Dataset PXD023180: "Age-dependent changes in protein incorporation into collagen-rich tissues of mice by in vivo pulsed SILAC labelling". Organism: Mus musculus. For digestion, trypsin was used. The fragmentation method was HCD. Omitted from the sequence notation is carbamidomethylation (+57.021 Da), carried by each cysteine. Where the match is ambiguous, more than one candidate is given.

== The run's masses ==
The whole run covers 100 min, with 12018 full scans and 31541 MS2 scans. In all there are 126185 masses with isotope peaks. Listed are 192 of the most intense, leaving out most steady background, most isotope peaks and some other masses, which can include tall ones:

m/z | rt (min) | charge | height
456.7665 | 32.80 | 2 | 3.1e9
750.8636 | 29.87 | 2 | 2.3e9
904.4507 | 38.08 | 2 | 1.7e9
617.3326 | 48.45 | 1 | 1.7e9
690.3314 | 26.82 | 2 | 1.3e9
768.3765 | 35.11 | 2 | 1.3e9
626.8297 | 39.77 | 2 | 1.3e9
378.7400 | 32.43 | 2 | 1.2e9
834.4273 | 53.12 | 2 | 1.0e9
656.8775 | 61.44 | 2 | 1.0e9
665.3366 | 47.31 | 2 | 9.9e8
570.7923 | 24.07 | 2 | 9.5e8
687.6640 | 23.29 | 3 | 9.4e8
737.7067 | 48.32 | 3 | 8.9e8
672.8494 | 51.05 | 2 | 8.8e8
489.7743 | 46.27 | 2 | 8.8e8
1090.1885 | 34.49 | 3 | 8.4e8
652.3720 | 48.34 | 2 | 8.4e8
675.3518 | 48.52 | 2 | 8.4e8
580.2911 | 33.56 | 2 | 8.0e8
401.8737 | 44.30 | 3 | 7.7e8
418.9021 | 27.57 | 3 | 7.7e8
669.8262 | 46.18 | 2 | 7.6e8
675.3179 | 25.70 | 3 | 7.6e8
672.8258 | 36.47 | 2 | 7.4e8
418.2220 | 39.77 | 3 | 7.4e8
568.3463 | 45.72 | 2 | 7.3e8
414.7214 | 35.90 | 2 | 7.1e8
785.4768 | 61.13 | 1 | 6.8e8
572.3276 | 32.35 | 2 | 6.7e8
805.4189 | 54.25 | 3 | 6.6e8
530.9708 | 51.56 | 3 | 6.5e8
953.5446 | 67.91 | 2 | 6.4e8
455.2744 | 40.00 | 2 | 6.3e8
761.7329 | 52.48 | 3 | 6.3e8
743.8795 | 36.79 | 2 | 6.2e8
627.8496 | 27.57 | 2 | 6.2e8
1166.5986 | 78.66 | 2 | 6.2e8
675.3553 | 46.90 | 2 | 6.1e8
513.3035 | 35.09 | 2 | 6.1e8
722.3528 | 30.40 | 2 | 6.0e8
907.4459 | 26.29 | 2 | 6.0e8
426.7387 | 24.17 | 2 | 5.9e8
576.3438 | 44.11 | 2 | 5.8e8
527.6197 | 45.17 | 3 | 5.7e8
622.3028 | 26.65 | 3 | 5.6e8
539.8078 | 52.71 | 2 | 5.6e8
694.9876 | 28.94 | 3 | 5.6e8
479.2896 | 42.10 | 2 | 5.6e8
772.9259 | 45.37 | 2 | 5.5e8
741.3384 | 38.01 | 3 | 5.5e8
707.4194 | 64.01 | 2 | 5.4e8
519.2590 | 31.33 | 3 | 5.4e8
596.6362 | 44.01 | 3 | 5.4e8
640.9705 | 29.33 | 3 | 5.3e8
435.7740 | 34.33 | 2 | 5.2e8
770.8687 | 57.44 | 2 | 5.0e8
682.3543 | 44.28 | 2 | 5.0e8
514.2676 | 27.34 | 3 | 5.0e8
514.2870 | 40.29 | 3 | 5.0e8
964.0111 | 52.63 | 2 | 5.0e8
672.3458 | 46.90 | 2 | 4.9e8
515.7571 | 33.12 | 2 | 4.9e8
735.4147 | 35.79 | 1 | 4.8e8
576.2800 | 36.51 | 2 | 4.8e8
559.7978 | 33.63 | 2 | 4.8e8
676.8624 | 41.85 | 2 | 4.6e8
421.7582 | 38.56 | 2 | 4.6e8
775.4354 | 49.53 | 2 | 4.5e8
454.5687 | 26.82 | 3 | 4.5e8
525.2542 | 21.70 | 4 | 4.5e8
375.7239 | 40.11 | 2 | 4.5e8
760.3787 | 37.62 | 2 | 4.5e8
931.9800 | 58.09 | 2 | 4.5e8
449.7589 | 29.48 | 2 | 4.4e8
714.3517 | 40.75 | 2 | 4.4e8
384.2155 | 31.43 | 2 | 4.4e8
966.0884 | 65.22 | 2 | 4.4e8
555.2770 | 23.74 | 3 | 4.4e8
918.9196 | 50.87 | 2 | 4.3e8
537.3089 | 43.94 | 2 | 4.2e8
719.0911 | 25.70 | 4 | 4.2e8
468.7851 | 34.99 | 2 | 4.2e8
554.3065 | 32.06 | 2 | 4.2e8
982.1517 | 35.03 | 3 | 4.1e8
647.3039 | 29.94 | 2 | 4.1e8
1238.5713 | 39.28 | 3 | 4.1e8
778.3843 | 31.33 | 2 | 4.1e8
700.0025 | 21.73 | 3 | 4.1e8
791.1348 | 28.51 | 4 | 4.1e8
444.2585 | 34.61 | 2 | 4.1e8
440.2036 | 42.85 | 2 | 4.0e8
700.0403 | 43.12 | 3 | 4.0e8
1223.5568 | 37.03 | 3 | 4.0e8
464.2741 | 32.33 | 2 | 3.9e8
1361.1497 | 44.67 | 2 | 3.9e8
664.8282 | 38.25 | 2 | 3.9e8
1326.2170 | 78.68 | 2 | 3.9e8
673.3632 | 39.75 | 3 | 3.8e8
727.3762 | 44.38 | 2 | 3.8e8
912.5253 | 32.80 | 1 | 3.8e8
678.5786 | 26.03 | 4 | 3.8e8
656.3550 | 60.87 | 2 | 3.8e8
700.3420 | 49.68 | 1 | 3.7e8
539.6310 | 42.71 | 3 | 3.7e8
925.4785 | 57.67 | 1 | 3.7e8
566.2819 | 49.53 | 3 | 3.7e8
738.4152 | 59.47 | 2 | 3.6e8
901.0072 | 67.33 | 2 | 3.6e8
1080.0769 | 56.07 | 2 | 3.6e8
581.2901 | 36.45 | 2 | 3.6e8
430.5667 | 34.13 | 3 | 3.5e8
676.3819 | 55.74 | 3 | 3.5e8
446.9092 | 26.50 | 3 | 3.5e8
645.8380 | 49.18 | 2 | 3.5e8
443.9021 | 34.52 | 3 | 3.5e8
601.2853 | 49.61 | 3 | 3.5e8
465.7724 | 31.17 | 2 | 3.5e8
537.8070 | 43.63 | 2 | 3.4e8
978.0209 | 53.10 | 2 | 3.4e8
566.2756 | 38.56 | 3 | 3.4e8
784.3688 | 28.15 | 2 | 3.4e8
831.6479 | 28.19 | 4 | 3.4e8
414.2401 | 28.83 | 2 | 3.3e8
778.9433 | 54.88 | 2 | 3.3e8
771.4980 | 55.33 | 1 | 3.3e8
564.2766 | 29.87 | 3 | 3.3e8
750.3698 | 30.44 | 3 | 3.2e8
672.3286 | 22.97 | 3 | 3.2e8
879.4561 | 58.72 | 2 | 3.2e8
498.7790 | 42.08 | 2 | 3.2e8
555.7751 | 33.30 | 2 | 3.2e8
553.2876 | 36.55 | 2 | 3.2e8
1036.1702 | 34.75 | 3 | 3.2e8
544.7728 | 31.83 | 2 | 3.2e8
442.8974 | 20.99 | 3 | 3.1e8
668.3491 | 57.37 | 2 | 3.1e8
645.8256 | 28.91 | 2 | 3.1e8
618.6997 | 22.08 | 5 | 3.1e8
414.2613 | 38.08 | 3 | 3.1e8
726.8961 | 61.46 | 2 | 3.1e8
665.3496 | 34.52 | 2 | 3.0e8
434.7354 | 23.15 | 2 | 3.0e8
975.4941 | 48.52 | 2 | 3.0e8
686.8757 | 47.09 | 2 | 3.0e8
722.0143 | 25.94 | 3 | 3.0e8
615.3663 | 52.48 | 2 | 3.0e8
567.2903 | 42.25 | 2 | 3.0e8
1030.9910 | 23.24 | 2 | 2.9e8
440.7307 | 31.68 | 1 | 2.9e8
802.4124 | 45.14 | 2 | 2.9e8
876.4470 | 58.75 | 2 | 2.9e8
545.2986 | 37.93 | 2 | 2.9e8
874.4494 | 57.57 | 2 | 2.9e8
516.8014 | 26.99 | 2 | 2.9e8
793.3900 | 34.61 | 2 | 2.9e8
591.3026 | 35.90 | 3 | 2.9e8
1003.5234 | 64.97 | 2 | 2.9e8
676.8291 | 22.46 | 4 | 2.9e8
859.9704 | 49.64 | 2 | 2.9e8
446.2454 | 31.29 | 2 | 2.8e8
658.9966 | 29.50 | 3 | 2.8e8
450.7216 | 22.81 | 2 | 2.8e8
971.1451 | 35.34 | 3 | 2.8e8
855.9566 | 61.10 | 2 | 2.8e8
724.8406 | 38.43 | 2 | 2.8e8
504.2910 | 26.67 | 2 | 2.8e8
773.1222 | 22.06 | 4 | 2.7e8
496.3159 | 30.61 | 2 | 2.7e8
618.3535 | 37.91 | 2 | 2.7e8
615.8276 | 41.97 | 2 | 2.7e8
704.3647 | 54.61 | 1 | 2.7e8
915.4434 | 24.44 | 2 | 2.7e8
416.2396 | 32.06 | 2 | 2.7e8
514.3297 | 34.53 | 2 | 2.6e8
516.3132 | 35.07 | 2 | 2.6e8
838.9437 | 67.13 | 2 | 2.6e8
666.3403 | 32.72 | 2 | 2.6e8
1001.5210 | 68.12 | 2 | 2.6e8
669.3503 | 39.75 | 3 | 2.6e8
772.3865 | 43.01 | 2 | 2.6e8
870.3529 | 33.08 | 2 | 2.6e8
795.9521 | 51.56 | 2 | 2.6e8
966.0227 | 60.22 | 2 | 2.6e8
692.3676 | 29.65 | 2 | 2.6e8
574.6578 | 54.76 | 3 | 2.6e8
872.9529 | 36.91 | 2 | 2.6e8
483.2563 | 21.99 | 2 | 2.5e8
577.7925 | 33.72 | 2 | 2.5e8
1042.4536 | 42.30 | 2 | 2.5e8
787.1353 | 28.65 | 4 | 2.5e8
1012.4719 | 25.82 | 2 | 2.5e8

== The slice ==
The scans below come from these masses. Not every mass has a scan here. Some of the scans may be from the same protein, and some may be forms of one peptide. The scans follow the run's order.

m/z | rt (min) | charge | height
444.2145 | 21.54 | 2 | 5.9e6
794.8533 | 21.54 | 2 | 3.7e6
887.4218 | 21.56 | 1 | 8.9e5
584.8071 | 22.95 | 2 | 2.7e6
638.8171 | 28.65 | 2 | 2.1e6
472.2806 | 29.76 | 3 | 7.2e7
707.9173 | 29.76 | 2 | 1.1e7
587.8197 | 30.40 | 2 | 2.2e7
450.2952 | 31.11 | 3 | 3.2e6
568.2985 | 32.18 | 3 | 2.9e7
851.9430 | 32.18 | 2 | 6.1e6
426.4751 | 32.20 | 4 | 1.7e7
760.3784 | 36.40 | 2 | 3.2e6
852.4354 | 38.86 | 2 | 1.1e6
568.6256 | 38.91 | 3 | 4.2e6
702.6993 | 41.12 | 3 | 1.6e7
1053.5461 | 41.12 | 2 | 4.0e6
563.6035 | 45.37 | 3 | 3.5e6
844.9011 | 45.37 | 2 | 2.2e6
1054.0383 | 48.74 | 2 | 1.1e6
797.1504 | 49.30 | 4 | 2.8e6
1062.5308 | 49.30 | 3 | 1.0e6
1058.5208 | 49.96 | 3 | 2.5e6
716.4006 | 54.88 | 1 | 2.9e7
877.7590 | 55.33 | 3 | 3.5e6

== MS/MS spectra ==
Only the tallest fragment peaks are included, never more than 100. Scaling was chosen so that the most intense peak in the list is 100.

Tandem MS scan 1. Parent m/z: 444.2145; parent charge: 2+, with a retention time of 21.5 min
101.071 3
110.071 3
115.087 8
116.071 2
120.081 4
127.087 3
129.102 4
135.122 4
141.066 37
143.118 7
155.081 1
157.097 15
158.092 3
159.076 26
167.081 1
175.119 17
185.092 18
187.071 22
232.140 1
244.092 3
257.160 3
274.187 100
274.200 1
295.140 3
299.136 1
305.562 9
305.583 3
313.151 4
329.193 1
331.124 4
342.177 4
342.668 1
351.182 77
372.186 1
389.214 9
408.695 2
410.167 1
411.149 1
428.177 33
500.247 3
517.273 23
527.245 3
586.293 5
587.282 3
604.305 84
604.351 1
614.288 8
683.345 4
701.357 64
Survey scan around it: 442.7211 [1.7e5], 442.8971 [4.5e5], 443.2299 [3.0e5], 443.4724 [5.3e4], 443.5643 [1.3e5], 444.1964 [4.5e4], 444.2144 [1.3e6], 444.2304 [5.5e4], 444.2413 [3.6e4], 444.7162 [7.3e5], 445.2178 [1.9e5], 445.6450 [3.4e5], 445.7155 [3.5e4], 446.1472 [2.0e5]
Sequences that fit:
#1 ADPSQDVR, 99%
Fragment annotation:
m/z 175.119: y1
m/z 274.187: y2
m/z 389.214: y3
m/z 517.273: y4
m/z 604.305: y5
m/z 701.357: y6
m/z 351.182: y6^2
m/z 408.695: y7^2
m/z 187.071: b2
m/z 158.092: y1-NH3
m/z 257.160: y2-NH3
m/z 372.186: y3-NH3
m/z 500.247: y4-NH3
m/z 586.293: y5-H2O
m/z 587.282: y5-NH3
m/z 683.345: y6-H2O
m/z 342.177: y6-H2O^2
m/z 342.668: y6-NH3^2
m/z 159.076: a2
m/z 157.097: PS-CO internal
m/z 167.081: PS-H2O internal
m/z 185.092: PS internal
m/z 244.092: QD internal
m/z 295.140: PSQ-H2O internal
m/z 313.151: PSQ internal
m/z 331.124: SQD internal
m/z 428.177: DPSQ internal
m/z 527.245: PSQDV internal
m/z 101.071: immonium Q

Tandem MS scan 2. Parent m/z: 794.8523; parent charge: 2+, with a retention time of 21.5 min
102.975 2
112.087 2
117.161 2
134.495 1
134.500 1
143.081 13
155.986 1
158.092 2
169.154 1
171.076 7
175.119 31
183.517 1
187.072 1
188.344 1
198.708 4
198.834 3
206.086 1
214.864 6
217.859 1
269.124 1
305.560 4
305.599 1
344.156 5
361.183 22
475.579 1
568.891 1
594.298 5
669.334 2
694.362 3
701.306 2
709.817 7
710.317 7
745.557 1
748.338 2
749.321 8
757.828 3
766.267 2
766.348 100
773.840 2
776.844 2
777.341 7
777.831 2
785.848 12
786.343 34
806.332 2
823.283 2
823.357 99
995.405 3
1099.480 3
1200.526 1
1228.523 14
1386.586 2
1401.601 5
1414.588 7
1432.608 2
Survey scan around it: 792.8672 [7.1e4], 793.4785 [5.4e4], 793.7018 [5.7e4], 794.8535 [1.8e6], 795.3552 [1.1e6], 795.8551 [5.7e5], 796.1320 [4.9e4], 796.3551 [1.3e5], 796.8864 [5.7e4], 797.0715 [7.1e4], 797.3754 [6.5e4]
Sequences that fit:
#1 GP[Oxidation]P[Oxidation]GPRGDP[Oxidation]GYEGER, 70%
Fragment annotation:
m/z 175.119: y1
m/z 361.183: y3
m/z 710.317: y6
m/z 823.357: y7
m/z 995.405: y9
m/z 709.817: y13^2
m/z 171.076: b2
m/z 594.298: b6
m/z 766.348: b8
m/z 1099.480: b11
m/z 1228.523: b12
m/z 1414.588: b14
m/z 158.092: y1-NH3
m/z 344.156: y3-NH3
m/z 806.332: y7-NH3
m/z 1401.601: y13-NH3
m/z 701.306: y13-NH3^2
m/z 757.828: y14-NH3^2
m/z 748.338: b8-H2O
m/z 749.321: b8-NH3
m/z 143.081: a2
m/z 1200.526: a12
m/z 1386.586: a14
m/z 785.848: precursor-H2O^2
m/z 786.343: precursor-NH3^2
m/z 187.072: EG internal
m/z 112.087: immonium R-NH3

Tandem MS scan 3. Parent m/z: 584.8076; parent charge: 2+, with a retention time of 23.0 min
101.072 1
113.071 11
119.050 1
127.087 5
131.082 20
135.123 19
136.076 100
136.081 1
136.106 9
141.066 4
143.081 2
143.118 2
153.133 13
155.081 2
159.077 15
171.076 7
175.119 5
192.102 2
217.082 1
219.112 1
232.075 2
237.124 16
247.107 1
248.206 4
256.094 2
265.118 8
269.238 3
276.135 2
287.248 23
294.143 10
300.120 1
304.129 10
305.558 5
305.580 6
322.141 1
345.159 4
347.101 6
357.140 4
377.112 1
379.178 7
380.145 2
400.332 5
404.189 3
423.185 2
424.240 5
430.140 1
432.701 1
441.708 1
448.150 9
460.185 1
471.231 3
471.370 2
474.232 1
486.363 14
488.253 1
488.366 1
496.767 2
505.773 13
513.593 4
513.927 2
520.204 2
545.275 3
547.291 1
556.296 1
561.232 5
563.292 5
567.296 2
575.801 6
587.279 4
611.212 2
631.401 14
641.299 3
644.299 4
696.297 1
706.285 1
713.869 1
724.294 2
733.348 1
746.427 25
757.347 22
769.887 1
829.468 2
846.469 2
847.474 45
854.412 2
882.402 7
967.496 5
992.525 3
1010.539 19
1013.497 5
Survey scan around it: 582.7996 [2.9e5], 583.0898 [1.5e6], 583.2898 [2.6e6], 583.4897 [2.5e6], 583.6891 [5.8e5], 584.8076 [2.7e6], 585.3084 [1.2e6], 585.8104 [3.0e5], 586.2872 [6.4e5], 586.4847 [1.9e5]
Sequences that fit:
#1 GTYTDCAIK[Label:13C(6)]K[Label:13C(6)], 99%
Fragment annotation:
m/z 153.133: y1
m/z 287.248: y2
m/z 400.332: y3
m/z 471.370: y4
m/z 631.401: y5
m/z 746.427: y6
m/z 847.474: y7
m/z 424.240: y7^2
m/z 1010.539: y8
m/z 505.773: y8^2
m/z 556.296: y9^2
m/z 159.077: b2
m/z 322.141: b3
m/z 423.185: b4
m/z 135.123: y1-H2O
m/z 136.106: y1-NH3
m/z 269.238: y2-H2O
m/z 829.468: y7-H2O
m/z 992.525: y8-H2O
m/z 496.767: y8-H2O^2
m/z 547.291: y9-H2O^2
m/z 141.066: b2-H2O
m/z 304.129: b3-H2O
m/z 520.204: b5-H2O
m/z 131.082: a2
m/z 294.143: a3
m/z 575.801: precursor-H2O^2
m/z 217.082: TD internal
m/z 232.075: CA internal
m/z 237.124: TY-CO internal
m/z 247.107: TY-H2O internal
m/z 248.206: IK[Label:13C(6)] internal
m/z 265.118: TY internal
m/z 345.159: CAI internal
m/z 347.101: DCA internal
m/z 377.112: TDC internal
m/z 380.145: YTD internal
m/z 448.150: TDCA internal
m/z 460.185: DCAI internal
m/z 136.076: immonium Y

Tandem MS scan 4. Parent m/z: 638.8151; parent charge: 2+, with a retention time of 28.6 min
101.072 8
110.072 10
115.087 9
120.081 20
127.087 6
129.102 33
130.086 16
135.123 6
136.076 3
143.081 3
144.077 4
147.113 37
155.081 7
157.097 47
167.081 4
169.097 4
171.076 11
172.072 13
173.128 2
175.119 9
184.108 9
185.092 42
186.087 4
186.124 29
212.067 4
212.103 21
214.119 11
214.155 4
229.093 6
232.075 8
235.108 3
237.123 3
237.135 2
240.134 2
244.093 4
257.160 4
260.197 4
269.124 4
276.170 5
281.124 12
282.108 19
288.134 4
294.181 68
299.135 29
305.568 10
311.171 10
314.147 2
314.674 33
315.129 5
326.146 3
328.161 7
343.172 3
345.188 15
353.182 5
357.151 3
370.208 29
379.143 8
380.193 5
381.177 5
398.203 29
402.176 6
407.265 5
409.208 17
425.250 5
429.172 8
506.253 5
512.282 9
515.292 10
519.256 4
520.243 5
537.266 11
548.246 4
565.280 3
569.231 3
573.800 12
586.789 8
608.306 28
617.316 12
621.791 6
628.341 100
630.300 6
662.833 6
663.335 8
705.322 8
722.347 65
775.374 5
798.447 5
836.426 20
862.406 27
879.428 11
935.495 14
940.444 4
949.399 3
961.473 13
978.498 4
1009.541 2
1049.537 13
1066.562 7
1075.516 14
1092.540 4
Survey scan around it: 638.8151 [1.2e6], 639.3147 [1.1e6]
Sequences that fit:
#1 SPNVR[Deamidated]NAQDFK, 99%
Fragment annotation:
m/z 147.113: y1
m/z 294.181: y2
m/z 409.208: y3
m/z 537.266: y4
m/z 608.306: y5
m/z 722.347: y6
m/z 879.428: y7
m/z 978.498: y8
m/z 1092.540: y9
m/z 185.092: b2
m/z 299.135: b3
m/z 398.203: b4
m/z 129.102: y1-H2O
m/z 130.086: y1-NH3
m/z 276.170: y2-H2O
m/z 519.256: y4-H2O
m/z 520.243: y4-NH3
m/z 705.322: y6-NH3
m/z 862.406: y7-NH3
m/z 961.473: y8-NH3
m/z 1075.516: y9-NH3
m/z 586.789: y10-NH3^2
m/z 167.081: b2-H2O
m/z 281.124: b3-H2O
m/z 282.108: b3-NH3
m/z 380.193: b4-H2O
m/z 381.177: b4-NH3
m/z 157.097: a2
m/z 370.208: a4
m/z 630.300: precursor-NH3^2
m/z 184.108: PN-CO internal
m/z 186.087: NA internal
m/z 186.124: NV-CO internal
m/z 212.103: PN internal
m/z 214.119: NV internal
m/z 244.093: QD internal
m/z 257.160: VR[Deamidated] internal
m/z 311.171: PNV internal
m/z 314.147: NAQ internal
m/z 315.129: AQD internal
m/z 343.172: R[Deamidated]NA internal
m/z 429.172: NAQD internal
m/z 101.072: immonium Q
m/z 120.081: immonium F

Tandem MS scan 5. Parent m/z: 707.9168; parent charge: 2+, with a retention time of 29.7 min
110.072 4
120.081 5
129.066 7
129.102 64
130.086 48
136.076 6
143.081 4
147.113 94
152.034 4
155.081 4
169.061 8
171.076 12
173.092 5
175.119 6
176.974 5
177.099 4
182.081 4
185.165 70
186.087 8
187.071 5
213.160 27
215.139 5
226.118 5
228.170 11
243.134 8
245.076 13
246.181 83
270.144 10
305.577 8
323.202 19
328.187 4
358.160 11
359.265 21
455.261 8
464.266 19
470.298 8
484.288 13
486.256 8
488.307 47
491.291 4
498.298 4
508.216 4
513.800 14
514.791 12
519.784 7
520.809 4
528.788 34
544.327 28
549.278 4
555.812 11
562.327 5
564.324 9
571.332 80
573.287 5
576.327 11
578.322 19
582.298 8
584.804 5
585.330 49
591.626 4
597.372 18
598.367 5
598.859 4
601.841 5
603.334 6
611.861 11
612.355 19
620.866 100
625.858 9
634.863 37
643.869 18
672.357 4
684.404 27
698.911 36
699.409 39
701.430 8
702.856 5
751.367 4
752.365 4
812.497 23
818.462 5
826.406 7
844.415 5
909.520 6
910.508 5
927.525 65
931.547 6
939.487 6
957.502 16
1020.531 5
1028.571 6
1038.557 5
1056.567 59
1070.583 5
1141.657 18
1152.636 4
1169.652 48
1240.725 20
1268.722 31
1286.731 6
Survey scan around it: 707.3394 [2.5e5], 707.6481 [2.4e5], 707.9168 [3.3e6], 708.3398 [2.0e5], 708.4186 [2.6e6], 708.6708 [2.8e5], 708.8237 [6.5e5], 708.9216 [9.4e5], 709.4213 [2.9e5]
Sequences that fit:
#1 VIDRLSKDELVK, 99%
Fragment annotation:
m/z 147.113: y1
m/z 246.181: y2
m/z 359.265: y3
m/z 488.307: y4
m/z 603.334: y5
m/z 818.462: y7
m/z 931.547: y8
m/z 544.327: y9^2
m/z 601.841: y10^2
m/z 213.160: b2
m/z 328.187: b3
m/z 484.288: b4
m/z 597.372: b5
m/z 684.404: b6
m/z 812.497: b7
m/z 927.525: b8
m/z 464.266: b8^2
m/z 1056.567: b9
m/z 528.788: b9^2
m/z 1169.652: b10
m/z 585.330: b10^2
m/z 1268.722: b11
m/z 634.863: b11^2
m/z 129.102: y1-H2O
m/z 130.086: y1-NH3
m/z 228.170: y2-H2O
m/z 470.298: y4-H2O
m/z 909.520: b8-H2O
m/z 455.261: b8-H2O^2
m/z 1038.557: b9-H2O
m/z 519.784: b9-H2O^2
m/z 1152.636: b10-NH3
m/z 576.327: b10-H2O^2
m/z 625.858: b11-H2O^2
m/z 185.165: a2
m/z 1028.571: a9
m/z 1141.657: a10
m/z 1240.725: a11
m/z 698.911: precursor-H2O^2
m/z 699.409: precursor-NH3^2
m/z 215.139: EL-CO internal
m/z 243.134: EL internal
m/z 245.076: DE internal
m/z 358.160: DEL internal
m/z 486.256: KDEL internal
m/z 498.298: IDRL internal
m/z 598.367: b5 iso1
m/z 910.508: b8-H2O iso1

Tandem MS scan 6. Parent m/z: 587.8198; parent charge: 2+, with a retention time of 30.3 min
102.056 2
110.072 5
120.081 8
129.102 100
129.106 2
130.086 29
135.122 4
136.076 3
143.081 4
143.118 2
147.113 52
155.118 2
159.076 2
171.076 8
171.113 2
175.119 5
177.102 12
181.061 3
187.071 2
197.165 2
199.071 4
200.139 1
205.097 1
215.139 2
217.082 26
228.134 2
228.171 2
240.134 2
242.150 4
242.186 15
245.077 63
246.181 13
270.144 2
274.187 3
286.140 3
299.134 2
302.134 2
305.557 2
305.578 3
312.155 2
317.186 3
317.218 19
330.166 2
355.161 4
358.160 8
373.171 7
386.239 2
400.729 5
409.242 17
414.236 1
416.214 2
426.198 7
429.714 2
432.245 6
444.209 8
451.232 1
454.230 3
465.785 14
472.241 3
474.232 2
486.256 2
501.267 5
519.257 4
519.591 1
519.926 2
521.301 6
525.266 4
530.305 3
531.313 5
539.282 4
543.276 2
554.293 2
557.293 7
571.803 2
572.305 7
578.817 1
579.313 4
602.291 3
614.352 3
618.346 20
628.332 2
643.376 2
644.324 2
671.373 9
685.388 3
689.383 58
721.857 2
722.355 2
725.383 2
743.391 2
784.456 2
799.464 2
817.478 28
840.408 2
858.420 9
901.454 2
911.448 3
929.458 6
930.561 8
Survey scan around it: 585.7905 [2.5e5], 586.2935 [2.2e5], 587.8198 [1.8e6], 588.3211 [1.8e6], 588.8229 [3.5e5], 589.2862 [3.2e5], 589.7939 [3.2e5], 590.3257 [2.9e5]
Sequences that fit:
#1 DELKASVDAVK, 99%
Fragment annotation:
m/z 147.113: y1
m/z 246.181: y2
m/z 317.218: y3
m/z 432.245: y4
m/z 531.313: y5
m/z 618.346: y6
m/z 689.383: y7
m/z 817.478: y8
m/z 409.242: y8^2
m/z 930.561: y9
m/z 465.785: y9^2
m/z 530.305: y10^2
m/z 245.077: b2
m/z 358.160: b3
m/z 486.256: b4
m/z 557.293: b5
m/z 644.324: b6
m/z 743.391: b7
m/z 858.420: b8
m/z 429.714: b8^2
m/z 929.458: b9
m/z 129.102: y1-H2O
m/z 130.086: y1-NH3
m/z 228.171: y2-H2O
m/z 414.236: y4-H2O
m/z 671.373: y7-H2O
m/z 799.464: y8-H2O
m/z 400.729: y8-NH3^2
m/z 521.301: y10-H2O^2
m/z 539.282: b5-H2O
m/z 270.144: b5-H2O^2
m/z 725.383: b7-H2O
m/z 840.408: b8-H2O
m/z 911.448: b9-H2O
m/z 217.082: a2
m/z 330.166: a3
m/z 901.454: a9
m/z 578.817: precursor-H2O^2
m/z 143.118: AV-CO internal
m/z 159.076: AS internal
m/z 171.113: AV internal
m/z 187.071: DA internal
m/z 200.139: KA internal
m/z 242.186: LK internal
m/z 286.140: VDA internal
m/z 302.134: SVD internal
m/z 373.171: ASVD internal
m/z 386.239: KASV internal
m/z 102.056: immonium E

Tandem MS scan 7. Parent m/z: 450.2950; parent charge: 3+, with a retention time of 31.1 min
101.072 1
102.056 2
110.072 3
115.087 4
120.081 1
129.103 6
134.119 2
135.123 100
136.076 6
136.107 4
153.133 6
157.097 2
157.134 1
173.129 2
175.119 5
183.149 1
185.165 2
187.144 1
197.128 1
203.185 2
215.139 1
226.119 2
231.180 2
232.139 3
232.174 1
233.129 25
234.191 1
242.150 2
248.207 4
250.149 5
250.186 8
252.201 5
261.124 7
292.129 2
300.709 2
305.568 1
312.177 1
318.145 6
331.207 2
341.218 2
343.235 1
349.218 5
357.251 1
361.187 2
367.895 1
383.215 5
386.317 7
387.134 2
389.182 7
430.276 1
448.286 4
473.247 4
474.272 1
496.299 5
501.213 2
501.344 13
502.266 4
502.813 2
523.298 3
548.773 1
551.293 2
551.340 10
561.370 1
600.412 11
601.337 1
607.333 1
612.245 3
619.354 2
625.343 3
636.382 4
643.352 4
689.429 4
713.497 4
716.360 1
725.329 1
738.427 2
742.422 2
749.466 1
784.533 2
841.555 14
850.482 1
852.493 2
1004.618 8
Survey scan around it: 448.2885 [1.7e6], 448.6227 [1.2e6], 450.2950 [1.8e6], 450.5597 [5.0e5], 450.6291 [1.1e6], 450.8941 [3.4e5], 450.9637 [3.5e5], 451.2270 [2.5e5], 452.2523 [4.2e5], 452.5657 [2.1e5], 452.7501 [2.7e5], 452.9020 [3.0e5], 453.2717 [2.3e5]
Sequences that fit:
#1 LK[Label:13C(6)]PYGALVDK[Label:13C(6)]VK[Label:13C(6)], 99%
Fragment annotation:
m/z 153.133: y1
m/z 252.201: y2
m/z 386.317: y3
m/z 501.344: y4
m/z 600.412: y5
m/z 300.709: y5^2
m/z 713.497: y6
m/z 357.251: y6^2
m/z 784.533: y7
m/z 841.555: y8
m/z 1004.618: y9
m/z 502.813: y9^2
m/z 551.340: y10^2
m/z 367.895: y10^3
m/z 248.207: b2
m/z 636.382: b6
m/z 749.466: b7
m/z 135.123: y1-H2O
m/z 136.107: y1-NH3
m/z 234.191: y2-H2O
m/z 231.180: b2-NH3
m/z 619.354: b6-NH3
m/z 242.150: GAL internal
m/z 292.129: YGA internal
m/z 318.145: PYG internal
m/z 341.218: GALV internal
m/z 349.218: VDK[Label:13C(6)] internal
m/z 389.182: PYGA internal
m/z 448.286: VDK[Label:13C(6)]V internal
m/z 502.266: PYGAL internal
m/z 601.337: PYGALV internal
m/z 136.076: immonium Y

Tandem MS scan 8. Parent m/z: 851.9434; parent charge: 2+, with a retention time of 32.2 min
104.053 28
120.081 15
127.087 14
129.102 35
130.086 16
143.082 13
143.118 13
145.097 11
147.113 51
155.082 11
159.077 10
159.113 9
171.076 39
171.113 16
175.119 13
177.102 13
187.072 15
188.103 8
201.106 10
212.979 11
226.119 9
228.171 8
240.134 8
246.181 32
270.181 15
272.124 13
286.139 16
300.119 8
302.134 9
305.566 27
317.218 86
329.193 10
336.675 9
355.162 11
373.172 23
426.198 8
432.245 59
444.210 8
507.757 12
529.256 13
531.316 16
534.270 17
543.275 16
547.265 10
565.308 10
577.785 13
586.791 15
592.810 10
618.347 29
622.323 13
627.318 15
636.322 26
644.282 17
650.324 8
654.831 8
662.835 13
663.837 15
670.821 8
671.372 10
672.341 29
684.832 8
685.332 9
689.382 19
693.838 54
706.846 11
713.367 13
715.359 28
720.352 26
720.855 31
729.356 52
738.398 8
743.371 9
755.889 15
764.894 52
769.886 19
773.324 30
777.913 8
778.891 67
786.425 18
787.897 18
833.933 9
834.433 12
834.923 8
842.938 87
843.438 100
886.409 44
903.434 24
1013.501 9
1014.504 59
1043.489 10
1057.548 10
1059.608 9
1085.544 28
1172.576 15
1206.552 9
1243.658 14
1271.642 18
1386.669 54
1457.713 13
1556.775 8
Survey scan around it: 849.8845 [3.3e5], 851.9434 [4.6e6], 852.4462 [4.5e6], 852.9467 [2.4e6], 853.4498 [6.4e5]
Compared with scan 6, the neutral mass is about 528.25 Da heavier. Shared peaks include that scan's y1, y2, y3, y4, y5, y6 and y7. Shifted by that mass: that scan's b2 to 773.324 (b7 here), b3 to 886.409 (b8 here), b4 to 1014.504 (b9 here), b5 to 1085.544 (b10 here), b6 to 1172.576 (b11 here).
Sequences that fit:
#1 MPSGRDELKASVDAVK, 99%
Fragment annotation:
m/z 147.113: y1
m/z 246.181: y2
m/z 317.218: y3
m/z 432.245: y4
m/z 531.316: y5
m/z 618.347: y6
m/z 689.382: y7
m/z 1059.608: y10
m/z 786.425: y15^2
m/z 529.256: b5
m/z 644.282: b6
m/z 773.324: b7
m/z 886.409: b8
m/z 1014.504: b9
m/z 507.757: b9^2
m/z 1085.544: b10
m/z 543.275: b10^2
m/z 1172.576: b11
m/z 586.791: b11^2
m/z 1271.642: b12
m/z 636.322: b12^2
m/z 1386.669: b13
m/z 693.838: b13^2
m/z 1457.713: b14
m/z 729.356: b14^2
m/z 1556.775: b15
m/z 778.891: b15^2
m/z 129.102: y1-H2O
m/z 130.086: y1-NH3
m/z 228.171: y2-H2O
m/z 671.372: y7-H2O
m/z 777.913: y15-NH3^2
m/z 534.270: b10-H2O^2
m/z 577.785: b11-H2O^2
m/z 627.318: b12-H2O^2
m/z 684.832: b13-H2O^2
m/z 685.332: b13-NH3^2
m/z 720.352: b14-H2O^2
m/z 769.886: b15-H2O^2
m/z 201.106: a2
m/z 1057.548: a10
m/z 1243.658: a12
m/z 842.938: precursor-H2O^2
m/z 843.438: precursor-NH3^2
m/z 143.118: AV-CO internal
m/z 159.077: AS internal
m/z 171.113: AV internal
m/z 187.072: DA internal
m/z 286.139: VDA internal
m/z 302.134: SVD internal
m/z 373.172: ASVD internal
m/z 104.053: immonium M
m/z 720.855: b14-H2O^2 iso1

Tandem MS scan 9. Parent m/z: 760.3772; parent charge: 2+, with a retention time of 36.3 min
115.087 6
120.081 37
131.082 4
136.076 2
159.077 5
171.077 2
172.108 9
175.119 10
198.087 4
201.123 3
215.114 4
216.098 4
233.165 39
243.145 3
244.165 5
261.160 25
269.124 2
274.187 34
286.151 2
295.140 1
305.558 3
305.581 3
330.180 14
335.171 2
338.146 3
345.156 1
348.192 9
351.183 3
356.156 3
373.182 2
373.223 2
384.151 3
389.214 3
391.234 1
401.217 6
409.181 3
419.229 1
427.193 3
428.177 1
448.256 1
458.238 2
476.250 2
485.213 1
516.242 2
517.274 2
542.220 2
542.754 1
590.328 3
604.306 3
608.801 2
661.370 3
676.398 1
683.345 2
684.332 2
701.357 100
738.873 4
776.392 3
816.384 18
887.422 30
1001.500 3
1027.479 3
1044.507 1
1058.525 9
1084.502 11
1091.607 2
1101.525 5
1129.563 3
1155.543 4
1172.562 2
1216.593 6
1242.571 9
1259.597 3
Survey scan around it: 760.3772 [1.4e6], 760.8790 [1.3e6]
Relative to scan 1, the neutral mass is about 632.33 Da heavier. Shared peaks include that scan's y1, y2, y3, y4, y5 and y6.
Sequences that fit:
#1 FLSAGR[Deamidated]ADPSQDVR, 90%
Fragment annotation:
m/z 175.119: y1
m/z 274.187: y2
m/z 389.214: y3
m/z 517.274: y4
m/z 604.306: y5
m/z 701.357: y6
m/z 816.384: y7
m/z 887.422: y8
m/z 1044.507: y9
m/z 1101.525: y10
m/z 1172.562: y11
m/z 1259.597: y12
m/z 261.160: b2
m/z 348.192: b3
m/z 419.229: b4
m/z 476.250: b5
m/z 683.345: y6-H2O
m/z 684.332: y6-NH3
m/z 1027.479: y9-NH3
m/z 1084.502: y10-NH3
m/z 542.754: y10-NH3^2
m/z 1155.543: y11-NH3
m/z 1242.571: y12-NH3
m/z 330.180: b3-H2O
m/z 401.217: b4-H2O
m/z 458.238: b5-H2O
m/z 233.165: a2
m/z 391.234: a4
m/z 448.256: a5
m/z 131.082: SA-CO internal
m/z 159.077: SA internal
m/z 198.087: SQ-H2O internal
m/z 201.123: LS internal
m/z 215.114: GR[Deamidated] internal
m/z 216.098: SQ internal
m/z 286.151: AGR[Deamidated] internal
m/z 373.182: SAGR[Deamidated] internal
m/z 428.177: DPSQ internal
m/z 120.081: immonium F

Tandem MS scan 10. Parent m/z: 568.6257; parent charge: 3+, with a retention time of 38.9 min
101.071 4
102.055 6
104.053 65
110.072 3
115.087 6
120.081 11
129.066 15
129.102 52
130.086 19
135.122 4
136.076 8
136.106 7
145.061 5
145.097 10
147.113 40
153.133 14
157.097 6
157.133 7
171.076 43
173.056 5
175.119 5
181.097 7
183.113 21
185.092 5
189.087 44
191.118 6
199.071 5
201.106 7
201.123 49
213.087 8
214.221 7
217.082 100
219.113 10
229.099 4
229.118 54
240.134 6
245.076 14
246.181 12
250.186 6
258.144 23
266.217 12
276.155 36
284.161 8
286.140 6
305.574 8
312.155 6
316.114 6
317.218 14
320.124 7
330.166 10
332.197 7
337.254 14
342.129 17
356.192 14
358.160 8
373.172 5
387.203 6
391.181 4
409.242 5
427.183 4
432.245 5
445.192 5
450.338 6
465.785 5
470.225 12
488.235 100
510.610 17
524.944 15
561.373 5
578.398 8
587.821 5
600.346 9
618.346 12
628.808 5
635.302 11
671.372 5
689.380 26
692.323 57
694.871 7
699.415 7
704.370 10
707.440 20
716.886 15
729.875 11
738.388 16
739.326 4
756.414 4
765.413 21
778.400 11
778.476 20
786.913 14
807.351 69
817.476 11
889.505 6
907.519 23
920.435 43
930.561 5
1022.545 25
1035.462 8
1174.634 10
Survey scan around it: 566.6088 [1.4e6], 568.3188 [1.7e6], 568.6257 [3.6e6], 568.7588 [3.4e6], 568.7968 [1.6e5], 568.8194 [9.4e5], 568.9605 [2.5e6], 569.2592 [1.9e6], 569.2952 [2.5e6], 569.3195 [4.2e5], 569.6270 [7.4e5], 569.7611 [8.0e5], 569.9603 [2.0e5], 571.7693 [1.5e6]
Against scan 8, the neutral mass is about 0.98 Da heavier. Recurring here: that scan's y1, y2, y3, y4, y6 and y7. Moved by the same mass, divided by the ion's charge: scan 8's y15^2 to 786.913.
Sequences that fit:
#1 MPSGR[Deamidated]DELKASVDAVK, 90%
Fragment annotation:
m/z 147.113: y1
m/z 246.181: y2
m/z 317.218: y3
m/z 432.245: y4
m/z 618.346: y6
m/z 689.380: y7
m/z 817.476: y8
m/z 409.242: y8^2
m/z 930.561: y9
m/z 465.785: y9^2
m/z 1174.634: y11
m/z 587.821: y11^2
m/z 694.871: y13^2
m/z 738.388: y14^2
m/z 786.913: y15^2
m/z 524.944: y15^3
m/z 229.099: b2
m/z 129.102: y1-H2O
m/z 130.086: y1-NH3
m/z 671.372: y7-H2O
m/z 778.400: y15-NH3^2
m/z 201.106: a2
m/z 102.055: immonium E
m/z 104.053: immonium M

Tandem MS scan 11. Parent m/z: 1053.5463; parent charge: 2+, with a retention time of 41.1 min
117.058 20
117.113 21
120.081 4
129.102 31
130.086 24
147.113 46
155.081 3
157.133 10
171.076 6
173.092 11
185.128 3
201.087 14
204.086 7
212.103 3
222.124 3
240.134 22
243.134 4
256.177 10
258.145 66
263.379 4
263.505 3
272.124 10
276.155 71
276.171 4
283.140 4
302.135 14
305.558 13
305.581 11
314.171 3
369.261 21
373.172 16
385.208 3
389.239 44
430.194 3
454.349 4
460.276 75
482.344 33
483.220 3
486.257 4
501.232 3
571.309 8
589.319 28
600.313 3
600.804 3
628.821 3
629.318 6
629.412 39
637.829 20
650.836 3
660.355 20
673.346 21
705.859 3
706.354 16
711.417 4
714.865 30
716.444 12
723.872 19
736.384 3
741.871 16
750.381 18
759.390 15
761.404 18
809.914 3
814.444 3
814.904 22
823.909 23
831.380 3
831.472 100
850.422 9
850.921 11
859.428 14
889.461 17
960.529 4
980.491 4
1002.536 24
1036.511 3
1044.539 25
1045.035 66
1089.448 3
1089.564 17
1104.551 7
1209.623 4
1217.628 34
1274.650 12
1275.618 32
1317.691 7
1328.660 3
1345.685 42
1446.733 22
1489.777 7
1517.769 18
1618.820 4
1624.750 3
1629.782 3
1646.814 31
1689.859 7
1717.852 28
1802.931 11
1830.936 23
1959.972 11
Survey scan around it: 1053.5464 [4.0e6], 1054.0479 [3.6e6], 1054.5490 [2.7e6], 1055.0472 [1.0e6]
Sequences that fit:
#1 RVLLFSDGNSQGATAEAIEK, 99%
Fragment annotation:
m/z 147.113: y1
m/z 276.155: y2
m/z 389.239: y3
m/z 460.276: y4
m/z 589.319: y5
m/z 660.355: y6
m/z 761.404: y7
m/z 889.461: y9
m/z 1104.551: y11
m/z 1275.618: y13
m/z 1624.750: y16
m/z 256.177: b2
m/z 369.261: b3
m/z 482.344: b4
m/z 629.412: b5
m/z 716.444: b6
m/z 831.472: b7
m/z 1002.536: b9
m/z 1089.564: b10
m/z 1217.628: b11
m/z 1274.650: b12
m/z 637.829: b12^2
m/z 1345.685: b13
m/z 673.346: b13^2
m/z 1446.733: b14
m/z 723.872: b14^2
m/z 1517.769: b15
m/z 759.390: b15^2
m/z 1646.814: b16
m/z 823.909: b16^2
m/z 1717.852: b17
m/z 859.428: b17^2
m/z 1830.936: b18
m/z 1959.972: b19
m/z 980.491: b19^2
m/z 129.102: y1-H2O
m/z 130.086: y1-NH3
m/z 258.145: y2-H2O
m/z 571.309: y5-H2O
m/z 814.444: b7-NH3
m/z 600.313: b11-H2O^2
m/z 600.804: b11-NH3^2
m/z 628.821: b12-H2O^2
m/z 629.318: b12-NH3^2
m/z 1328.660: b13-NH3
m/z 714.865: b14-H2O^2
m/z 750.381: b15-H2O^2
m/z 1629.782: b16-NH3
m/z 814.904: b16-H2O^2
m/z 850.422: b17-H2O^2
m/z 850.921: b17-NH3^2
m/z 454.349: a4
m/z 1317.691: a13
m/z 1489.777: a15
m/z 1618.820: a16
m/z 1689.859: a17
m/z 1802.931: a18
m/z 1044.539: precursor-H2O^2
m/z 1045.035: precursor-NH3^2
m/z 155.081: AT-H2O internal
m/z 157.133: AI-CO internal
m/z 173.092: AT internal
m/z 185.128: AI internal
m/z 201.087: AE internal
m/z 243.134: IE internal
m/z 272.124: AEA internal
m/z 302.135: TAE internal
m/z 314.171: EAI internal
m/z 373.172: ATAE internal
m/z 385.208: AEAI internal
m/z 120.081: immonium F

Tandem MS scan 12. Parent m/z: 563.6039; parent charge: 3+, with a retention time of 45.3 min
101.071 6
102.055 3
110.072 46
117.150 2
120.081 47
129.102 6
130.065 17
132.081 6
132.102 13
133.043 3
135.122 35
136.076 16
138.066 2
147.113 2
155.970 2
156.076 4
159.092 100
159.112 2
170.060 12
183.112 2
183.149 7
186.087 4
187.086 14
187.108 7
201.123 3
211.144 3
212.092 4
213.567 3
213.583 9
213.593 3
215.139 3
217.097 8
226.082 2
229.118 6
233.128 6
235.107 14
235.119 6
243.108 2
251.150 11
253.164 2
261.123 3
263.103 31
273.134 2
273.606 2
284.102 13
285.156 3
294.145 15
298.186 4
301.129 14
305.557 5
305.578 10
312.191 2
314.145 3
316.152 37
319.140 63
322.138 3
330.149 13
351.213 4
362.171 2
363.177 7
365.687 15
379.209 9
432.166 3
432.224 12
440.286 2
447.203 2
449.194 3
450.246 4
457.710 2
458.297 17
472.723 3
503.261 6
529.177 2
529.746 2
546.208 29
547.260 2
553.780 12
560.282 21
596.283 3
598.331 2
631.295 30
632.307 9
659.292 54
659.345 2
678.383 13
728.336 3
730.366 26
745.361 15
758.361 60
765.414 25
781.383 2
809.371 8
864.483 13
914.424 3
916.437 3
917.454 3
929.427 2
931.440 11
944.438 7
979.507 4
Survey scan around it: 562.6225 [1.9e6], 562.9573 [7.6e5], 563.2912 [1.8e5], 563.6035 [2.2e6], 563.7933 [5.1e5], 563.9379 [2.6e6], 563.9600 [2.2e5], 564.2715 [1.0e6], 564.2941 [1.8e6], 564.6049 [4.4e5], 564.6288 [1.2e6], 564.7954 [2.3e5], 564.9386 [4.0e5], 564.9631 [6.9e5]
Sequences that fit:
#1 CDRNLVWNAGALHY, 99%
Fragment annotation:
m/z 319.140: y2
m/z 432.224: y3
m/z 503.261: y4
m/z 560.282: y5
m/z 745.361: y7
m/z 931.440: y8
m/z 432.166: b3
m/z 546.208: b4
m/z 273.606: b4^2
m/z 659.292: b5
m/z 330.149: b5^2
m/z 758.361: b6
m/z 944.438: b7
m/z 472.723: b7^2
m/z 529.746: b8^2
m/z 301.129: y2-H2O
m/z 728.336: y7-NH3
m/z 457.710: y8-NH3^2
m/z 529.177: b4-NH3
m/z 133.043: a1
m/z 631.295: a5
m/z 730.366: a6
m/z 916.437: a7
m/z 186.087: NA internal
m/z 243.108: NAG internal
m/z 251.150: LH internal
m/z 314.145: NAGA internal
m/z 379.209: GALH internal
m/z 110.072: immonium H
m/z 136.076: immonium Y
m/z 159.092: immonium W
m/z 632.307: a5 iso1
m/z 917.454: a7 iso1

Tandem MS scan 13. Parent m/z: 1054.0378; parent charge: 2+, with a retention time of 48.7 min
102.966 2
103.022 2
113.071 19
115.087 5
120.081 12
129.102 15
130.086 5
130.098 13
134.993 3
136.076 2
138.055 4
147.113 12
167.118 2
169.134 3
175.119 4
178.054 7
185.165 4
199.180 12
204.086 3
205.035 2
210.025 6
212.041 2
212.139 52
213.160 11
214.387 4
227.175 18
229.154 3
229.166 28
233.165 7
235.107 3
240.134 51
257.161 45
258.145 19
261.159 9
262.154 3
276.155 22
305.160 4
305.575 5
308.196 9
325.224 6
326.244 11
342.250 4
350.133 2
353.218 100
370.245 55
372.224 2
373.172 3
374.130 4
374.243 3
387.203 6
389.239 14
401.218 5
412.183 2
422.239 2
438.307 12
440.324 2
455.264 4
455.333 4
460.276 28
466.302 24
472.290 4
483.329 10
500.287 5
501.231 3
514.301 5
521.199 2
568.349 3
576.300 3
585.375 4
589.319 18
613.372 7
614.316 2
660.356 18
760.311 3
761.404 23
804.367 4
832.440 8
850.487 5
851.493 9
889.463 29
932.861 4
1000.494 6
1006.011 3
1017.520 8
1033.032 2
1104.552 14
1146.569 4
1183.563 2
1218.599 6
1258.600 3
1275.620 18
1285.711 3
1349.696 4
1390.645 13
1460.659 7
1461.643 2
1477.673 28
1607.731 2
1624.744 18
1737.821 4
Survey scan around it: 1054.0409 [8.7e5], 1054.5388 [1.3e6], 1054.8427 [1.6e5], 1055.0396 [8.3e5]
Compared with scan 11, the neutral mass is about 0.98 Da heavier. Shared peaks include scan 11's y2, y3, y4, y5, y6, y7, y11 and y16. Shifted by that mass: that scan's b2 to 257.161, b3 to 370.245, b4 to 483.329.
Sequences that fit:
#1 R[Deamidated]VLLFSDGNSQGATAEAIEK, 90%
Fragment annotation:
m/z 147.113: y1
m/z 276.155: y2
m/z 389.239: y3
m/z 460.276: y4
m/z 589.319: y5
m/z 660.356: y6
m/z 761.404: y7
m/z 1017.520: y10
m/z 1104.552: y11
m/z 1390.645: y14
m/z 1477.673: y15
m/z 1624.744: y16
m/z 1737.821: y17
m/z 257.161: b2
m/z 370.245: b3
m/z 483.329: b4
m/z 129.102: y1-H2O
m/z 130.086: y1-NH3
m/z 258.145: y2-H2O
m/z 1000.494: y10-NH3
m/z 1460.659: y15-NH3
m/z 1607.731: y16-NH3
m/z 804.367: y16-NH3^2
m/z 240.134: b2-NH3
m/z 353.218: b3-NH3
m/z 466.302: b4-NH3
m/z 613.372: b5-NH3
m/z 1258.600: b12-NH3
m/z 130.098: a1
m/z 229.166: a2
m/z 342.250: a3
m/z 455.333: a4
m/z 185.165: VL-CO internal
m/z 199.180: LL-CO internal
m/z 213.160: VL internal
m/z 227.175: LL internal
m/z 233.165: LF-CO internal
m/z 235.107: FS internal
m/z 261.159: LF internal
m/z 326.244: VLL internal
m/z 350.133: FSD internal
m/z 373.172: ATAE internal
m/z 374.130: SDGN internal
m/z 374.243: LLF internal
m/z 120.081: immonium F
m/z 1461.643: y15-NH3 iso1

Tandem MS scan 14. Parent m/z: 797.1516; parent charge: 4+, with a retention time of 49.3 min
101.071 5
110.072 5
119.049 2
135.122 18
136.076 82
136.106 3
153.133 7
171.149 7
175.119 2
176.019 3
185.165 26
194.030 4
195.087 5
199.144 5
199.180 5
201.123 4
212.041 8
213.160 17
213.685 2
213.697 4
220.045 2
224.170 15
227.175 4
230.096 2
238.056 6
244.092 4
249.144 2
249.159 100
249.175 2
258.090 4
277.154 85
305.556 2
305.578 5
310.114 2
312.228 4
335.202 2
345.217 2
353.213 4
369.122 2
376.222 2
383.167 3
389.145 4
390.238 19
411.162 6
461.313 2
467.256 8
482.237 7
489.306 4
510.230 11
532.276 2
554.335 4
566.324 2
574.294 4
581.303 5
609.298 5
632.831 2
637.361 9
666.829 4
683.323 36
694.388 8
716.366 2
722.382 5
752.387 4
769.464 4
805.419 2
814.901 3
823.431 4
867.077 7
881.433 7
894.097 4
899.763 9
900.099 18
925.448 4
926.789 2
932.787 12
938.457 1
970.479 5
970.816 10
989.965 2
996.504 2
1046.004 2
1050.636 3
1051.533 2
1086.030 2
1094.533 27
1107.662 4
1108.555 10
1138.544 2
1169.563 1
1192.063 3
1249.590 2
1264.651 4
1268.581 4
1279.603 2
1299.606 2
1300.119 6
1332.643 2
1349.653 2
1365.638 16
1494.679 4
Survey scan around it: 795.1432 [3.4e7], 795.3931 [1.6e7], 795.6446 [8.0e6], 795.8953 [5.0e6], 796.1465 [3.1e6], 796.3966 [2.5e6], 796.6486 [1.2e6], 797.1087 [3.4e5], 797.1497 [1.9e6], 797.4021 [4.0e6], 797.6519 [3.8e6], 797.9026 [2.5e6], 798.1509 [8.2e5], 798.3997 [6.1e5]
Sequences that fit:
#1 YLIVVTDGHPLEGYK[Label:13C(6)]EPCGGLEDAVNEAK[Label:13C(6)], 99%
Fragment annotation:
m/z 153.133: y1
m/z 224.170: y2
m/z 353.213: y3
m/z 467.256: y4
m/z 566.324: y5
m/z 637.361: y6
m/z 752.387: y7
m/z 881.433: y8
m/z 1051.533: y10
m/z 1108.555: y11
m/z 1268.581: y12
m/z 1365.638: y13
m/z 683.323: y13^2
m/z 1494.679: y14
m/z 814.901: y15^2
m/z 1046.004: y19^2
m/z 1094.533: y20^2
m/z 1299.606: y24^2
m/z 899.763: y25^3
m/z 932.787: y26^3
m/z 970.479: y27^3
m/z 277.154: b2
m/z 390.238: b3
m/z 489.306: b4
m/z 135.122: y1-H2O
m/z 136.106: y1-NH3
m/z 335.202: y3-H2O
m/z 249.159: a2
m/z 461.313: a4
m/z 171.149: VV-CO internal
m/z 185.165: IV-CO internal
m/z 195.087: GH internal
m/z 199.144: VV internal
m/z 199.180: LI-CO internal
m/z 201.123: VT internal
m/z 213.160: IV internal
m/z 227.175: LI internal
m/z 230.096: PC-CO internal
m/z 244.092: NE internal
m/z 258.090: PC internal
m/z 310.114: DGH internal
m/z 312.228: IVV internal
m/z 411.162: TDGH internal
m/z 694.388: PLEGYK[Label:13C(6)] internal
m/z 110.072: immonium H
m/z 136.076: immonium Y
m/z 900.099: y25^3 iso1
m/z 970.816: y27^3 iso1

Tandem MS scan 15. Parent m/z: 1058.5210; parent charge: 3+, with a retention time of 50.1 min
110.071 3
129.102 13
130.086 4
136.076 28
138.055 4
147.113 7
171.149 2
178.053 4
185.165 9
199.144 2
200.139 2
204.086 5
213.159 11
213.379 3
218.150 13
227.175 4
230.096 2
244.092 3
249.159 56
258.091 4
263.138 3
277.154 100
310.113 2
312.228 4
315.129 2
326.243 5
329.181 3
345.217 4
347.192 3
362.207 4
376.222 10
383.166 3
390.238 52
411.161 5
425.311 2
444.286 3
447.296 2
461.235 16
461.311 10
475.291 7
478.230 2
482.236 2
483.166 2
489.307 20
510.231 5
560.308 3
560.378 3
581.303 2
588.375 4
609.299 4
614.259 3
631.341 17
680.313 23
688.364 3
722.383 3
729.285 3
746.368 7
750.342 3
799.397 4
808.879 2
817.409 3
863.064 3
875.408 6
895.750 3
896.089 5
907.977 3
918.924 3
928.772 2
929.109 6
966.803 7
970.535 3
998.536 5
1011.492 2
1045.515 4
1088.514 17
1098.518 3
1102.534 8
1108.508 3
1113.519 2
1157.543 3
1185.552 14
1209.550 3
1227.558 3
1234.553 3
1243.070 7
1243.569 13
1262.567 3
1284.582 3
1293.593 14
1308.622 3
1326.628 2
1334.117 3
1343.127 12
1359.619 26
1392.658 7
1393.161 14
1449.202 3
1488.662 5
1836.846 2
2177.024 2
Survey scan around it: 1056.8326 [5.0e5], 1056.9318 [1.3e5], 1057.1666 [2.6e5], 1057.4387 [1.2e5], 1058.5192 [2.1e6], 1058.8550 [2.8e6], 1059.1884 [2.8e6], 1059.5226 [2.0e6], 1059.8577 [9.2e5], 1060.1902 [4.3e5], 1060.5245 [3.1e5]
Relative to scan 14, this peptide measures about 12.04 Da lighter. Shared peaks include scan 14's b2, b3 and b4. Shifted by that mass, divided by the ion's charge: that scan's y15^2 to 808.879, y20^2 to 1088.514, y24^2 to 1293.593, y26^3 to 928.772.
Sequences that fit:
#1 YLIVVTDGHPLEGYKEPCGGLEDAVNEAK, 99%
Fragment annotation:
m/z 147.113: y1
m/z 218.150: y2
m/z 347.192: y3
m/z 461.235: y4
m/z 560.308: y5
m/z 631.341: y6
m/z 746.368: y7
m/z 875.408: y8
m/z 1045.515: y10
m/z 1102.534: y11
m/z 1262.567: y12
m/z 1359.619: y13
m/z 680.313: y13^2
m/z 1488.662: y14
m/z 808.879: y15^2
m/z 1836.846: y17
m/z 918.924: y17^2
m/z 1088.514: y20^2
m/z 1185.552: y22^2
m/z 1243.070: y23^2
m/z 1293.593: y24^2
m/z 1343.127: y25^2
m/z 1392.658: y26^2
m/z 928.772: y26^3
m/z 1449.202: y27^2
m/z 277.154: b2
m/z 390.238: b3
m/z 489.307: b4
m/z 588.375: b5
m/z 998.536: b9
m/z 907.977: b16^2
m/z 129.102: y1-H2O
m/z 130.086: y1-NH3
m/z 200.139: y2-H2O
m/z 329.181: y3-H2O
m/z 1234.553: y23-NH3^2
m/z 1284.582: y24-H2O^2
m/z 1334.117: y25-H2O^2
m/z 249.159: a2
m/z 461.311: a4
m/z 560.378: a5
m/z 970.535: a9
m/z 171.149: VV-CO internal
m/z 185.165: IV-CO internal
m/z 199.144: VV internal
m/z 213.159: IV internal
m/z 227.175: LI internal
m/z 230.096: PC-CO internal
m/z 244.092: NE internal
m/z 258.091: PC internal
m/z 310.113: DGH internal
m/z 312.228: IVV internal
m/z 315.129: NEA internal
m/z 326.243: LIV internal
m/z 411.161: TDGH internal
m/z 425.311: LIVV internal
m/z 478.230: EGYK internal
m/z 614.259: PCGGLE internal
m/z 688.364: PLEGYK internal
m/z 110.071: immonium H
m/z 136.076: immonium Y
m/z 929.109: y26^3 iso1
m/z 1243.569: y23^2 iso1
m/z 1393.161: y26^2 iso1

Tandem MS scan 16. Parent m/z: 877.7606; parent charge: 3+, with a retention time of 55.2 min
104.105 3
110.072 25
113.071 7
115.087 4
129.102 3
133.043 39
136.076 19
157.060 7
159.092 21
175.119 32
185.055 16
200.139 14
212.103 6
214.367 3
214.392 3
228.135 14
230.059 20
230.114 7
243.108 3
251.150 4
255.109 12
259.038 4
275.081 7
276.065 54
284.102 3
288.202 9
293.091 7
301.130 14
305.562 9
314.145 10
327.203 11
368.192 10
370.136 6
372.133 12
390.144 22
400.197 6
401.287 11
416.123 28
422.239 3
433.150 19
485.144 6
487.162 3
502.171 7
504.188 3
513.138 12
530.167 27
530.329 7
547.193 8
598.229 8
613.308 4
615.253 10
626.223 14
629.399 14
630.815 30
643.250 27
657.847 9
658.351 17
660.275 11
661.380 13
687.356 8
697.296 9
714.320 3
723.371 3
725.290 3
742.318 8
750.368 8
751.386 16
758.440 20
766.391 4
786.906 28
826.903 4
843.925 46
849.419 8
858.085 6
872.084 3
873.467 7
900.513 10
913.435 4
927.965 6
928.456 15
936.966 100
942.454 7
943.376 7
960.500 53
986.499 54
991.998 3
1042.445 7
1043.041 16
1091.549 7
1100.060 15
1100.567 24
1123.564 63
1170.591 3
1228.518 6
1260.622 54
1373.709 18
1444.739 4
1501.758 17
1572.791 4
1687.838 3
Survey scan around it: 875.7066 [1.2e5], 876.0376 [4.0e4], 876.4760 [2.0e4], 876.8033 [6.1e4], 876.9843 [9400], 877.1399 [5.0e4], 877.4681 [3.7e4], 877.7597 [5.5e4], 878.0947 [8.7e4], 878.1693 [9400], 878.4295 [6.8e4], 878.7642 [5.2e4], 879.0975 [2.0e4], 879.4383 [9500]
Sequences that fit:
#1 CDR[Deamidated]NLVWNAGALHYSDEVEIIR, 99%
Fragment annotation:
m/z 175.119: y1
m/z 288.202: y2
m/z 401.287: y3
m/z 530.329: y4
m/z 629.399: y5
m/z 758.440: y6
m/z 873.467: y7
m/z 960.500: y8
m/z 1123.564: y9
m/z 1260.622: y10
m/z 630.815: y10^2
m/z 1373.709: y11
m/z 687.356: y11^2
m/z 1444.739: y12
m/z 1501.758: y13
m/z 751.386: y13^2
m/z 1572.791: y14
m/z 786.906: y14^2
m/z 843.925: y15^2
m/z 936.966: y16^2
m/z 986.499: y17^2
m/z 1043.041: y18^2
m/z 1100.060: y19^2
m/z 276.065: b2
m/z 433.150: b3
m/z 547.193: b4
m/z 660.275: b5
m/z 927.965: y16-H2O^2
m/z 928.456: y16-NH3^2
m/z 1091.549: y19-NH3^2
m/z 416.123: b3-NH3
m/z 530.167: b4-NH3
m/z 643.250: b5-NH3
m/z 742.318: b6-NH3
m/z 1042.445: b8-NH3
m/z 133.043: a1
m/z 872.084: precursor-NH3^3
m/z 200.139: NL-CO internal
m/z 228.135: NL internal
m/z 243.108: NAG internal
m/z 251.150: LH internal
m/z 301.130: WN internal
m/z 314.145: NAGA internal
m/z 327.203: NLV internal
m/z 400.197: VWN internal
m/z 110.072: immonium H
m/z 136.076: immonium Y
m/z 159.092: immonium W
m/z 1100.567: y19^2 iso1

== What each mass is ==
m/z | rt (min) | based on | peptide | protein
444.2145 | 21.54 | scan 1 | ADPSQDVR | Col6a1
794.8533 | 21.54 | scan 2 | GP[Oxidation]P[Oxidation]GPRGDP[Oxidation]GYEGER (uncertain) | Col6a1, if the peptide is right
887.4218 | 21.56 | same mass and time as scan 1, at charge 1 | ADPSQDVR | Col6a1
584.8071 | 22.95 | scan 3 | GTYTDCAIK[Label:13C(6)]K[Label:13C(6)] | Col6a1
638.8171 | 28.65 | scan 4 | SPNVR[Deamidated]NAQDFK | Col6a1
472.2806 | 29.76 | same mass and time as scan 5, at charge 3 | VIDRLSKDELVK | Col6a1
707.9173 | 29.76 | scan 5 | VIDRLSKDELVK | Col6a1
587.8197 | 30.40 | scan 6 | DELKASVDAVK | Col6a1
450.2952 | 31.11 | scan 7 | LK[Label:13C(6)]PYGALVDK[Label:13C(6)]VK[Label:13C(6)] | Col6a1
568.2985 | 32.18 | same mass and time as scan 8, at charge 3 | MPSGRDELKASVDAVK | Col6a1
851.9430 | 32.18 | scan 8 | MPSGRDELKASVDAVK | Col6a1
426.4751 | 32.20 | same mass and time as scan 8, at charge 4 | MPSGRDELKASVDAVK | Col6a1
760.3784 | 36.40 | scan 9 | FLSAGR[Deamidated]ADPSQDVR | Col6a1
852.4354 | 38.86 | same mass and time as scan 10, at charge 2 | MPSGR[Deamidated]DELKASVDAVK | Col6a1
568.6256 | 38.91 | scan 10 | MPSGR[Deamidated]DELKASVDAVK | Col6a1
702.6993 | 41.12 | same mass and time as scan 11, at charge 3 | RVLLFSDGNSQGATAEAIEK | Col6a1
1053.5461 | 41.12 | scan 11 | RVLLFSDGNSQGATAEAIEK | Col6a1
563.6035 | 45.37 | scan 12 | CDRNLVWNAGALHY | Col6a1
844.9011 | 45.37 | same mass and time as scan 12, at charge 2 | CDRNLVWNAGALHY | Col6a1
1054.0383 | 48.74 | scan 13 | R[Deamidated]VLLFSDGNSQGATAEAIEK | Col6a1
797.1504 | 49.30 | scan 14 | YLIVVTDGHPLEGYK[Label:13C(6)]EPCGGLEDAVNEAK[Label:13C(6)] | Col6a1
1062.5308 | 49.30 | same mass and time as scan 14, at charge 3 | YLIVVTDGHPLEGYK[Label:13C(6)]EPCGGLEDAVNEAK[Label:13C(6)] | Col6a1
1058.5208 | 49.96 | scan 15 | YLIVVTDGHPLEGYKEPCGGLEDAVNEAK | Col6a1
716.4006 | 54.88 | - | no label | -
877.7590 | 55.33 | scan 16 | CDR[Deamidated]NLVWNAGALHYSDEVEIIR | Col6a1

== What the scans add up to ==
- Scans 1, 3, 4, 5, 6, 7, 8, 9, 10, 11, 12, 13, 14, 15 and 16: 12 peptides of Collagen alpha-1(VI) chain (Col6a1, Q04857). These scans cover residues 51-62, 79-100, 105-120, 125-134, 151-179, 640-651, 677-687, 856-869 and 935-954 of its 1025 residues. Scan 2 may belong here too.